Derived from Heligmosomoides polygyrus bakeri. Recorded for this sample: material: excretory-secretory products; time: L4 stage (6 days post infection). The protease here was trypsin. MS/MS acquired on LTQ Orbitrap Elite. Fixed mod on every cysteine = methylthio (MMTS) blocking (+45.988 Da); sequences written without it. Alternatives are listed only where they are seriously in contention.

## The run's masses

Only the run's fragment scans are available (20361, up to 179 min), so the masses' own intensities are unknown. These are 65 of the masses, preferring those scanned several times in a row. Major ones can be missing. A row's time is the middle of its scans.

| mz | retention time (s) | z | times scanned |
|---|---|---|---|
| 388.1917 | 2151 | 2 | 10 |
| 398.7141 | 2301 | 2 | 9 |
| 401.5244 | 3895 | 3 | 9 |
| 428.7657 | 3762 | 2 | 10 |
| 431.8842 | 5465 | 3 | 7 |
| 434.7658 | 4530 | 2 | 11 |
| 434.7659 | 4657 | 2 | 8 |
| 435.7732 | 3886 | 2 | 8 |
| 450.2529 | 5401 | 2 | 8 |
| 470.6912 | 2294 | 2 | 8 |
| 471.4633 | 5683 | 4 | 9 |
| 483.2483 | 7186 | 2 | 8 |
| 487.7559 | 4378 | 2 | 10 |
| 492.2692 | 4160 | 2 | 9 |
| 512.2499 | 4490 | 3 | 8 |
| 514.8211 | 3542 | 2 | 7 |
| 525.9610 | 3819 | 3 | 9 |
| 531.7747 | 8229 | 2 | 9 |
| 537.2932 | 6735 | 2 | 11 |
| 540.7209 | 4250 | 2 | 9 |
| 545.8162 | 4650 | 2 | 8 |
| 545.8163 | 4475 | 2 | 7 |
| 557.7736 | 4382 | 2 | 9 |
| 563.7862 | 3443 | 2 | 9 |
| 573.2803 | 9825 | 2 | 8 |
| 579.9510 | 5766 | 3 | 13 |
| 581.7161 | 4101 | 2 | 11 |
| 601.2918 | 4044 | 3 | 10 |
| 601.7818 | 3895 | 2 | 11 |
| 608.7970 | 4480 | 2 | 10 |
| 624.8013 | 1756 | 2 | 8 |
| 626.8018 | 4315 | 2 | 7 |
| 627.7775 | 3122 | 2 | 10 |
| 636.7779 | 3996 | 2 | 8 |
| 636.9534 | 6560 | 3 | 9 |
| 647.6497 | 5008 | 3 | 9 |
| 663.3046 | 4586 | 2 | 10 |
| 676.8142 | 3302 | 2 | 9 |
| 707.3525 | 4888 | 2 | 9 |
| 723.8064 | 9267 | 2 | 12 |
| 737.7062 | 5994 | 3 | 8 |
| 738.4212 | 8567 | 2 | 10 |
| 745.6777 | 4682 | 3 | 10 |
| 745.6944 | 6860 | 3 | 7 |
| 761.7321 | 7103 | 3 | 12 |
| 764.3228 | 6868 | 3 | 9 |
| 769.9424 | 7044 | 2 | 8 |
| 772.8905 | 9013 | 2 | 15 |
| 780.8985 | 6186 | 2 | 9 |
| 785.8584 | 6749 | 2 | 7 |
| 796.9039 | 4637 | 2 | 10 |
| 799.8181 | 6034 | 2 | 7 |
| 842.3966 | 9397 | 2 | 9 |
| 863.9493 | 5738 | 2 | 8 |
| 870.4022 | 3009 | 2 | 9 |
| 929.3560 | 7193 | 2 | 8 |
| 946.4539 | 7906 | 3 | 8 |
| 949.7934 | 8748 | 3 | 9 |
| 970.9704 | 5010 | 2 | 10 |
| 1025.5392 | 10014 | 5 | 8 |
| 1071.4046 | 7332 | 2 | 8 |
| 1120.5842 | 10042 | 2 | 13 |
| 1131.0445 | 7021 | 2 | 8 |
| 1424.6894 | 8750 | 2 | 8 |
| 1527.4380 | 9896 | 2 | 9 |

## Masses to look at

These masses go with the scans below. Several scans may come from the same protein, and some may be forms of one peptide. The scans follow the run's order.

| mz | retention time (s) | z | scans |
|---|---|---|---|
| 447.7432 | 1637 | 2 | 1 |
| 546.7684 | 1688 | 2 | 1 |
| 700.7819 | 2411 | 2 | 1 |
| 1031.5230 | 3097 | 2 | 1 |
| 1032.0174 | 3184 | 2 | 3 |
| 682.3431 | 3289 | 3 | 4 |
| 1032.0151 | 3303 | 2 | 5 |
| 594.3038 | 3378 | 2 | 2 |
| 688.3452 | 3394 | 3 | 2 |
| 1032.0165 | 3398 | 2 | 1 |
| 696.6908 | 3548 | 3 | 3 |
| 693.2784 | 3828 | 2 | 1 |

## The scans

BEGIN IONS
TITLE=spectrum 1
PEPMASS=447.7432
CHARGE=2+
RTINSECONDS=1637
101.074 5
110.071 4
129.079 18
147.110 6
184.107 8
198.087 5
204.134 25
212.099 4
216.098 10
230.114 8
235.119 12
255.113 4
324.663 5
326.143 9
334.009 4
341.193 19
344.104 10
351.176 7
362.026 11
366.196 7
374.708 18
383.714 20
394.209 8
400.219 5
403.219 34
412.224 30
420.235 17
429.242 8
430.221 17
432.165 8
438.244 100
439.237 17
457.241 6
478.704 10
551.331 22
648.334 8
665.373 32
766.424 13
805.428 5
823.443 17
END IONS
Matched peaks: 204.134 y2; 341.193 y3; 438.244 y4; 551.331 y5; 665.373 y6; 766.424 y7; 383.714 y7 2+; 823.443 y8; 412.224 y8 2+; 230.114 b3; 457.241 b5; 420.235 y4-H2O; 374.708 y7-H2O 2+; 805.428 y8-H2O; 403.219 y8-H2O 2+; 326.143 b4-H2O; 198.087 int(TN-H2O); 216.098 int(TN); 235.119 int(PH); 110.071 immonium H
Sequences that fit:
- AGTNLPHGK - very strong, 99%
Source protein: SCP domain-containing protein (HPBE_LOCUS4593, A0A183FE39)

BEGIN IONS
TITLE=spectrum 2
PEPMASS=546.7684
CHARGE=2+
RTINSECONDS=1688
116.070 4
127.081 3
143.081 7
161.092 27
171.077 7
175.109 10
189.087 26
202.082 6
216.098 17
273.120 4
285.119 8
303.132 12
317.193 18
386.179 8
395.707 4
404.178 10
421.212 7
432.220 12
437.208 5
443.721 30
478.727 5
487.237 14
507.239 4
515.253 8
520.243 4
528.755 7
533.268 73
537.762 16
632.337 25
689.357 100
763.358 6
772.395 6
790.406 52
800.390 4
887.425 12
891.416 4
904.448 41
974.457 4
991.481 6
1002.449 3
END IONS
Matched peaks: 317.193 y3; 432.220 y4; 533.268 y5; 632.337 y6; 689.357 y7; 790.406 y8; 395.707 y8 2+; 904.448 y9; 991.481 y10; 189.087 b2; 303.132 b3; 404.178 b4; 515.253 y5-H2O; 772.395 y8-H2O; 887.425 y9-NH3; 443.721 y9-H2O 2+; 974.457 y10-NH3; 487.237 y10-H2O 2+; 171.077 b2-H2O; 285.119 b3-H2O; 161.092 a2; 537.762 prec-H2O 2+; 143.081 int(AA); 202.082 int(SN); 216.098 int(NT); 273.120 int(NTG)
Sequences that fit:
- TSNTGVTDAAR - very strong, 99%
Source protein: SCP domain-containing protein (HPBE_LOCUS4593, A0A183FE39)

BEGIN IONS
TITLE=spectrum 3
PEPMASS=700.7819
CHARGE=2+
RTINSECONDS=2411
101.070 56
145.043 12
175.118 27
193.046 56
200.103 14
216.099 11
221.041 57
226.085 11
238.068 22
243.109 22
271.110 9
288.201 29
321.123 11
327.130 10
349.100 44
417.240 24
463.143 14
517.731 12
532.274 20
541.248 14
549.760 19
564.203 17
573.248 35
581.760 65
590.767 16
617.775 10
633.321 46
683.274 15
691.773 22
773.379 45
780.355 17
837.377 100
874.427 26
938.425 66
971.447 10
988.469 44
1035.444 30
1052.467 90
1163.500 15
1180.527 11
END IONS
Matched peaks: 175.118 y1; 288.201 y2; 532.274 y4; 633.321 y5; 780.355 y6; 837.377 y7; 938.425 y8; 1052.467 y9; 1180.527 y10; 590.767 y10 2+; 221.041 b2; 349.100 b3; 463.143 b4; 773.379 y7-CH4SO; 874.427 y8-CH4SO; 988.469 y9-CH4SO; 1035.444 y9-NH3; 517.731 y9-H2O 2+; 1163.500 y10-NH3; 581.760 y10-H2O 2+; 617.775 y11-NH3 2+; 193.046 a2; 691.773 prec-H2O 2+; 200.103 int(AQ); 216.099 int(NT); 243.109 int(QN); 101.070 immonium Q
Sequences that fit:
- CAQNTGM[Oxidation]TDELR - very strong, 99%
Source protein: SCP domain-containing protein (HPBE_LOCUS4593, A0A183FE39)

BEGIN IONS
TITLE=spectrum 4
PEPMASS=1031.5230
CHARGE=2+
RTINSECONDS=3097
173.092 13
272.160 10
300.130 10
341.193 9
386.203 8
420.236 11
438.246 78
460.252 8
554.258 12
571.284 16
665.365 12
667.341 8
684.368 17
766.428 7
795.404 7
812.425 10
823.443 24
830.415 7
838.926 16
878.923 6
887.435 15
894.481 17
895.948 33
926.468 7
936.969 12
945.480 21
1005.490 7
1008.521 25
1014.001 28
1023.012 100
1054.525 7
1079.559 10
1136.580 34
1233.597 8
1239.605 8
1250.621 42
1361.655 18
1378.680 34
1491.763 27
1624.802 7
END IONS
Compared with scan 1, the neutral mass is about 1167.56 Da heavier. Shared peaks include that scan's y3, y4 and y8. Shifted by that mass: scan 1's b5 to 1624.802 (b17 here).
Matched peaks: 341.193 y3; 438.246 y4; 823.443 y8; 894.481 y9; 1008.521 y10; 1079.559 y11; 1136.580 y12; 1250.621 y13; 1378.680 y14; 1491.763 y15; 838.926 y17 2+; 895.948 y18 2+; 945.480 y19 2+; 173.092 b2; 272.160 b3; 386.203 b4; 571.284 b6; 684.368 b7; 812.425 b8; 926.468 b9; 1054.525 b11; 1239.605 b13; 1624.802 b17; 420.236 y4-H2O; 1233.597 y13-NH3; 1361.655 y14-NH3; 830.415 y17-NH3 2+; 887.435 y18-NH3 2+; 936.969 y19-NH3 2+; 554.258 b6-NH3; 667.341 b7-NH3; 795.404 b8-NH3; 1023.012 prec-NH3 2+; 300.130 int(NGQ)
Sequences that fit:
- TAVNGQLQNGANAGTNLPHGK - very strong, 99%
Source protein: SCP domain-containing protein (HPBE_LOCUS4593, A0A183FE39)

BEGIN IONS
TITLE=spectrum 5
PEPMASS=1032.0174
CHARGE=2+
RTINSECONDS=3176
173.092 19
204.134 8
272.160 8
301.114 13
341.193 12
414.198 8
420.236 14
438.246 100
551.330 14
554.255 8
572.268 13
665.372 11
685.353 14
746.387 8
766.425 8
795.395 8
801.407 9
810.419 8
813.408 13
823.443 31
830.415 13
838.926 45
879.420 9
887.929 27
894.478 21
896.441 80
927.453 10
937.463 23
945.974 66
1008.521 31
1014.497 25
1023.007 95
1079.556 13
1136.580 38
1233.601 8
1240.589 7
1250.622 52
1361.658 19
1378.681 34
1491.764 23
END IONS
Compared with scan 4, this peptide measures about 0.99 Da heavier. Recurring here: scan 4's y9, y10, y11, y12, y13, y14, y15 and y17 2+. Moved by the same mass: scan 4's b6 to 572.268, b7 to 685.353, b8 to 813.408, b9 to 927.453, b13 to 1240.589.
Matched peaks: 204.134 y2; 341.193 y3; 438.246 y4; 551.330 y5; 665.372 y6; 766.425 y7; 823.443 y8; 894.478 y9; 1008.521 y10; 1079.556 y11; 1136.580 y12; 1250.622 y13; 1378.681 y14; 1491.764 y15; 746.387 y15 2+; 810.419 y16 2+; 838.926 y17 2+; 896.441 y18 2+; 945.974 y19 2+; 173.092 b2; 272.160 b3; 572.268 b6; 685.353 b7; 813.408 b8; 927.453 b9; 1240.589 b13; 420.236 y4-H2O; 1233.601 y13-NH3; 1361.658 y14-NH3; 801.407 y16-H2O 2+; 830.415 y17-NH3 2+; 887.929 y18-NH3 2+; 937.463 y19-NH3 2+; 554.255 b6-H2O; 795.395 b8-H2O; 1023.007 prec-H2O 2+; 301.114 int(N[Deamidated]GQ); 414.198 int(N[Deamidated]GQL)
Sequences that fit:
- TAVN[Deamidated]GQLQNGANAGTNLPHGK - very strong, 98%
Source protein: SCP domain-containing protein (HPBE_LOCUS4593, A0A183FE39)

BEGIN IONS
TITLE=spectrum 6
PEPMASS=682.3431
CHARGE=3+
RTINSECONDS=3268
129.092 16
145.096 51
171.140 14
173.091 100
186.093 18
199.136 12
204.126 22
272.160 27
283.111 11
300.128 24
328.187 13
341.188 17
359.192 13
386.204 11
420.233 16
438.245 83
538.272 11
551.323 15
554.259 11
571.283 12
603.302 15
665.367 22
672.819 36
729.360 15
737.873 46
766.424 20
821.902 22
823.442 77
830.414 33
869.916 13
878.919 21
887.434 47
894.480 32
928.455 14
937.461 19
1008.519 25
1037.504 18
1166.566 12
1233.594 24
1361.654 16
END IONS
Against scan 4, the neutral mass is about 17.02 Da lighter. The peaks in common include scan 4's b2, b3, b4, b6, y4, y8, y9 and y10. Moved by the same mass, divided by the ion's charge: that scan's b11 to 1037.504, y13 to 1233.594, y14 to 1361.654, y17 2+ to 830.414, y18 2+ to 887.434.
Matched peaks: 438.245 y4; 665.367 y6; 766.424 y7; 823.442 y8; 894.480 y9; 1008.519 y10; 1233.594 y13; 1361.654 y14; 737.873 y15 2+; 830.414 y17 2+; 887.434 y18 2+; 173.091 b2; 272.160 b3; 386.204 b4; 571.283 b6; 1037.504 b11; 420.233 y4-H2O; 672.819 y14-NH3 2+; 729.360 y15-NH3 2+; 821.902 y17-NH3 2+; 878.919 y18-NH3 2+; 928.455 y19-NH3 2+; 554.259 b6-NH3; 145.096 a2; 300.128 int(NGQ)
Sequences that fit:
- TAVNGQLQN[Ammonia-loss]GANAGTNLPHGK - weak, 60%
- TAVNGQLQ[Ammonia-loss]NGANAGTNLPHGK - very weak, 5%
Source protein: SCP domain-containing protein (HPBE_LOCUS4593, A0A183FE39), if the peptide is right

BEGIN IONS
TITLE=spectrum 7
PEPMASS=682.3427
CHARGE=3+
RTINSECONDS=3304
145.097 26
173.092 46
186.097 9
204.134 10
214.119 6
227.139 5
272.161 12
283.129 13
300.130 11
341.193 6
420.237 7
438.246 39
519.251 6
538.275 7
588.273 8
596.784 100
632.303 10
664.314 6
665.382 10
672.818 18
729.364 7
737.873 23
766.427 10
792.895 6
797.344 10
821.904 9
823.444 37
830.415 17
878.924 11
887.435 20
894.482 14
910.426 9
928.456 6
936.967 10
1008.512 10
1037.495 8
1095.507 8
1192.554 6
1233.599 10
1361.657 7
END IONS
Against scan 4, this peptide measures about 17.03 Da lighter. Shared peaks include that scan's b2, b3, y3, y4, y8 and y9. Moved by the same mass, divided by the ion's charge: that scan's b11 to 1037.495, y13 to 1233.599, y14 to 1361.657, y17 2+ to 830.415, y18 2+ to 887.435.
Matched peaks: 204.134 y2; 341.193 y3; 438.246 y4; 766.427 y7; 823.444 y8; 894.482 y9; 1233.599 y13; 1361.657 y14; 737.873 y15 2+; 830.415 y17 2+; 887.435 y18 2+; 936.967 y19 2+; 173.092 b2; 272.161 b3; 1037.495 b11; 420.237 y4-H2O; 672.818 y14-NH3 2+; 729.364 y15-NH3 2+; 792.895 y16-H2O 2+; 821.904 y17-NH3 2+; 878.924 y18-NH3 2+; 928.456 y19-NH3 2+; 145.097 a2; 214.119 int(VN); 300.130 int(NGQ)
Sequences that fit:
- TAVNGQLQN[Ammonia-loss]GANAGTNLPHGK - weak, 55%
- TAVNGQLQ[Ammonia-loss]NGANAGTNLPHGK - very weak, 10%
- TAVNGQLQNGAN[Ammonia-loss]AGTNLPHGK - very weak, 5%
Source protein: SCP domain-containing protein (HPBE_LOCUS4593, A0A183FE39), if the peptide is right

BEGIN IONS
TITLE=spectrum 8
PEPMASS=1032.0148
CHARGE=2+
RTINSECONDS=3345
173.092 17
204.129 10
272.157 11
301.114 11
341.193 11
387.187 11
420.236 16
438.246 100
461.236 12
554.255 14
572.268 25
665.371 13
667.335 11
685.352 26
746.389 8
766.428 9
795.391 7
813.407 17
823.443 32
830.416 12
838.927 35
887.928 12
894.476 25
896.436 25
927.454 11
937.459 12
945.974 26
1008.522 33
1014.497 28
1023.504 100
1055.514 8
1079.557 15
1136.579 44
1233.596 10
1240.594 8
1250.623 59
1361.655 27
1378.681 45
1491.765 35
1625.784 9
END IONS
The same precursor as scan 5, but 3 min later. The peaks in common include that scan's y12, y13, y14, y15, y15 2+, y17 2+, y18 2+ and y19 2+.
Matched peaks: 341.193 y3; 438.246 y4; 665.371 y6; 766.428 y7; 823.443 y8; 894.476 y9; 1008.522 y10; 1079.557 y11; 1136.579 y12; 1250.623 y13; 1378.681 y14; 1491.765 y15; 746.389 y15 2+; 838.927 y17 2+; 896.436 y18 2+; 945.974 y19 2+; 173.092 b2; 272.157 b3; 387.187 b4; 572.268 b6; 685.352 b7; 813.407 b8; 927.454 b9; 1055.514 b11; 1240.594 b13; 1625.784 b17; 420.236 y4-H2O; 1233.596 y13-NH3; 1361.655 y14-NH3; 830.416 y17-NH3 2+; 887.928 y18-NH3 2+; 937.459 y19-NH3 2+; 554.255 b6-H2O; 667.335 b7-H2O; 795.391 b8-H2O; 1023.504 prec-NH3 2+; 301.114 int(N[Deamidated]GQ)
Sequences that fit:
- TAVN[Deamidated]GQLQNGANAGTNLPHGK - very strong, 99%
Source protein: SCP domain-containing protein (HPBE_LOCUS4593, A0A183FE39)

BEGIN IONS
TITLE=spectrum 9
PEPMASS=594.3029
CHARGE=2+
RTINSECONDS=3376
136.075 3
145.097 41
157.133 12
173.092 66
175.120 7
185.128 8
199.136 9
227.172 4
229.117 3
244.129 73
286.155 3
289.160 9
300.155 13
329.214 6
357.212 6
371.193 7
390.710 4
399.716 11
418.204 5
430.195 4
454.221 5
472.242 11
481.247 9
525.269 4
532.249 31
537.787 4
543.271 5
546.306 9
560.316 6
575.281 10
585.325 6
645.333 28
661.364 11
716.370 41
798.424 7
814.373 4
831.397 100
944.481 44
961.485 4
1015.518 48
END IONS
Matched peaks: 175.120 y1; 289.160 y2; 418.204 y3; 532.249 y4; 645.333 y5; 716.370 y6; 831.397 y7; 944.481 y8; 1015.518 y9; 173.092 b2; 244.129 b3; 357.212 b4; 472.242 b5; 543.271 b6; 814.373 y7-NH3; 525.269 b6-H2O; 145.097 a2; 157.133 int(AL-CO); 185.128 int(AL); 229.117 int(LD); 300.155 int(ALD); 371.193 int(AALD)
Sequences that fit:
- TAALDAINQ[Deamidated]NR - strong, 85%
- TAALDAINQN[Deamidated]R - very weak, 10%
Source protein: SCP domain-containing protein (HPBE_LOCUS4593, A0A183FE39)

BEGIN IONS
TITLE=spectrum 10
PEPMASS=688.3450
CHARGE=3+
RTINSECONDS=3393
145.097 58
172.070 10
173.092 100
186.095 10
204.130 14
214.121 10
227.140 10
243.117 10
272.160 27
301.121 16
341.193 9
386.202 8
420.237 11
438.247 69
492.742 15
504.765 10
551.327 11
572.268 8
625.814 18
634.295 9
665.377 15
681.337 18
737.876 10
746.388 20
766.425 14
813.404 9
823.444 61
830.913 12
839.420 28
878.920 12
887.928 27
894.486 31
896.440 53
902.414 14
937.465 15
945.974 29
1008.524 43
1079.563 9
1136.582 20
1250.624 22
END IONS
Same neutral mass as scan 8, in a different charge state. A modification may sit on another residue here, which would move the fragments between the two sites. Recurring here: that scan's y9, y10, y11, y12, y13, y15 2+, y18 2+ and y19 2+.
Matched peaks: 341.193 y3; 438.247 y4; 551.327 y5; 665.377 y6; 766.425 y7; 823.444 y8; 894.486 y9; 1008.524 y10; 504.765 y10 2+; 1079.563 y11; 1136.582 y12; 1250.624 y13; 625.814 y13 2+; 746.388 y15 2+; 839.420 y17 2+; 896.440 y18 2+; 945.974 y19 2+; 173.092 b2; 272.160 b3; 386.202 b4; 572.268 b6; 813.404 b8; 420.237 y4-H2O; 681.337 y14-NH3 2+; 737.876 y15-NH3 2+; 830.913 y17-NH3 2+; 887.928 y18-NH3 2+; 937.465 y19-NH3 2+; 145.097 a2; 214.121 int(VN)
Sequences that fit:
- TAVNGQ[Deamidated]LQNGANAGTNLPHGK - strong, 90%
Source protein: SCP domain-containing protein (HPBE_LOCUS4593, A0A183FE39)

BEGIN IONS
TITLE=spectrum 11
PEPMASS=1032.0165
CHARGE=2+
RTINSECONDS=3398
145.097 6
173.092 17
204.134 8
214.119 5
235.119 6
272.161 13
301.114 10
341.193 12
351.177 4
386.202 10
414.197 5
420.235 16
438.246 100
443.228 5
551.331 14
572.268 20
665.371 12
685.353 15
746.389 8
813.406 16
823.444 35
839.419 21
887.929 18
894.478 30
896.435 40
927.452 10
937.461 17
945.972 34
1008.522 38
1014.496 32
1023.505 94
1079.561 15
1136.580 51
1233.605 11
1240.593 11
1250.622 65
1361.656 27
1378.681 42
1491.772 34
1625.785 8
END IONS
Same precursor as scan 5, but 4 min later. A modification may sit on another residue here, which would move the fragments between the two sites. Recurring here: that scan's y11, y12, y13, y14, y15, y15 2+, y18 2+ and y19 2+.
Matched peaks: 204.134 y2; 341.193 y3; 438.246 y4; 551.331 y5; 665.371 y6; 823.444 y8; 894.478 y9; 1008.522 y10; 1079.561 y11; 1136.580 y12; 1250.622 y13; 1378.681 y14; 1491.772 y15; 746.389 y15 2+; 839.419 y17 2+; 896.435 y18 2+; 945.972 y19 2+; 173.092 b2; 272.161 b3; 386.202 b4; 443.228 b5; 572.268 b6; 685.353 b7; 813.406 b8; 927.452 b9; 1240.593 b13; 1625.785 b17; 420.235 y4-H2O; 1233.605 y13-NH3; 1361.656 y14-NH3; 887.929 y18-NH3 2+; 937.461 y19-NH3 2+; 145.097 a2; 1023.505 prec-NH3 2+; 214.119 int(VN); 235.119 int(PH); 301.114 int(NGQ[Deamidated]); 414.197 int(NGQ[Deamidated]L)
Sequences that fit:
- TAVNGQ[Deamidated]LQNGANAGTNLPHGK - very strong, 98%
Source protein: SCP domain-containing protein (HPBE_LOCUS4593, A0A183FE39)

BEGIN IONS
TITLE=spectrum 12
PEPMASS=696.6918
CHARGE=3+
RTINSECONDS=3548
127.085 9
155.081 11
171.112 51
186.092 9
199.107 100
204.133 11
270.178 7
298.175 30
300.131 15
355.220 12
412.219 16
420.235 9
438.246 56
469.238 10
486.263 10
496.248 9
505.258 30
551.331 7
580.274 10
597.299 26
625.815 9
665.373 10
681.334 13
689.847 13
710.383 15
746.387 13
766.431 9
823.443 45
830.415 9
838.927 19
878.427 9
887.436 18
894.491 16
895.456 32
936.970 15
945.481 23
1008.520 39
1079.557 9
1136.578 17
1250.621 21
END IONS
Compared with scan 4, the neutral mass is about 26.02 Da heavier. Recurring here: that scan's y4, y8, y10, y11, y12, y13, y17 2+ and y19 2+. Moved by the same mass: that scan's b2 to 199.107, b3 to 298.175, b4 to 412.219, b6 to 597.299, b7 to 710.383.
Matched peaks: 204.133 y2; 438.246 y4; 551.331 y5; 665.373 y6; 823.443 y8; 1008.520 y10; 1079.557 y11; 1136.578 y12; 1250.621 y13; 625.815 y13 2+; 689.847 y14 2+; 746.387 y15 2+; 838.927 y17 2+; 945.481 y19 2+; 199.107 b2; 298.175 b3; 412.219 b4; 469.238 b5; 597.299 b6; 710.383 b7; 420.235 y4-H2O; 496.248 y10-NH3 2+; 681.334 y14-NH3 2+; 830.415 y17-NH3 2+; 887.436 y18-NH3 2+; 936.970 y19-NH3 2+; 580.274 b6-NH3; 171.112 a2; 270.178 a3; 300.131 int(NGQ)
Sequences that fit:
- [Delta:H(2)C(2)]-TAVNGQLQNGANAGTNLPHGK - strong, 85%
Source protein: SCP domain-containing protein (HPBE_LOCUS4593, A0A183FE39)

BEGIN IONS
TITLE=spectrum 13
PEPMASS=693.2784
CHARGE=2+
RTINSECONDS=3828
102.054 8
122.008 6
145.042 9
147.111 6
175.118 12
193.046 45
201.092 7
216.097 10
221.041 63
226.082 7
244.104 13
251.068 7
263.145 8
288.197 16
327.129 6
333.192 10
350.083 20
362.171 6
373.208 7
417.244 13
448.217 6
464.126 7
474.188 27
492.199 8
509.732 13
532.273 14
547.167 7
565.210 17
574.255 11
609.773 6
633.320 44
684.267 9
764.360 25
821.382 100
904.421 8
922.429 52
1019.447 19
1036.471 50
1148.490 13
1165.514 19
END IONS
Relative to scan 3, this peptide measures about 15.01 Da lighter. Recurring here: that scan's b2, y1, y4 and y5. Shifted by that mass: that scan's y10 to 1165.514.
Matched peaks: 175.118 y1; 417.244 y3; 532.273 y4; 633.320 y5; 764.360 y6; 821.382 y7; 922.429 y8; 1036.471 y9; 1165.514 y10; 221.041 b2; 350.083 b3; 464.126 b4; 904.421 y8-H2O; 1019.447 y9-NH3; 509.732 y9-H2O 2+; 1148.490 y10-NH3; 574.255 y10-H2O 2+; 609.773 y11-H2O 2+; 547.167 b5-H2O; 122.008 a1; 193.046 a2; 684.267 prec-H2O 2+; 216.097 int(NT); 102.054 immonium E
Sequences that fit:
- CAQ[Deamidated]NTGMTDELR - very strong, 99%
Source protein: SCP domain-containing protein (HPBE_LOCUS4593, A0A183FE39)

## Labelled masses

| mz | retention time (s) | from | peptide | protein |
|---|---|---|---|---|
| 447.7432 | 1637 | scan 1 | AGTNLPHGK | SCP domain-containing protein (A0A183FE39) |
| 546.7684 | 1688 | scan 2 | TSNTGVTDAAR | SCP domain-containing protein (A0A183FE39) |
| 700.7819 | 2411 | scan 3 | CAQNTGM[Oxidation]TDELR | SCP domain-containing protein (A0A183FE39) |
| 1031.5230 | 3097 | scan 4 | TAVNGQLQNGANAGTNLPHGK | SCP domain-containing protein (A0A183FE39) |
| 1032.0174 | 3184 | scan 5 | TAVN[Deamidated]GQLQNGANAGTNLPHGK | SCP domain-containing protein (A0A183FE39) |
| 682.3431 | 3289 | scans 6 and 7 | TAVNGQLQN[Ammonia-loss]GANAGTNLPHGK (uncertain) | SCP domain-containing protein (A0A183FE39), if the peptide is right |
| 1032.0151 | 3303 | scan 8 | TAVN[Deamidated]GQLQNGANAGTNLPHGK | SCP domain-containing protein (A0A183FE39) |
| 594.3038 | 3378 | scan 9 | TAALDAINQ[Deamidated]NR (site uncertain) | SCP domain-containing protein (A0A183FE39) |
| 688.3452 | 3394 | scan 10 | TAVNGQ[Deamidated]LQNGANAGTNLPHGK | SCP domain-containing protein (A0A183FE39) |
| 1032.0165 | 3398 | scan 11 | TAVNGQ[Deamidated]LQNGANAGTNLPHGK | SCP domain-containing protein (A0A183FE39) |
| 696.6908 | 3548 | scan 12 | [Delta:H(2)C(2)]-TAVNGQLQNGANAGTNLPHGK | SCP domain-containing protein (A0A183FE39) |
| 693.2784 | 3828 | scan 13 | CAQ[Deamidated]NTGMTDELR | SCP domain-containing protein (A0A183FE39) |

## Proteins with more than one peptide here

- Scans 1, 2, 3, 4, 5, 8, 9, 10, 11, 12 and 13: 5 peptides of SCP domain-containing protein (HPBE_LOCUS4593, A0A183FE39). These scans cover residues 10-31, 33-53 and 236-247 of its 449 residues. Scans 6 and 7 may belong here too.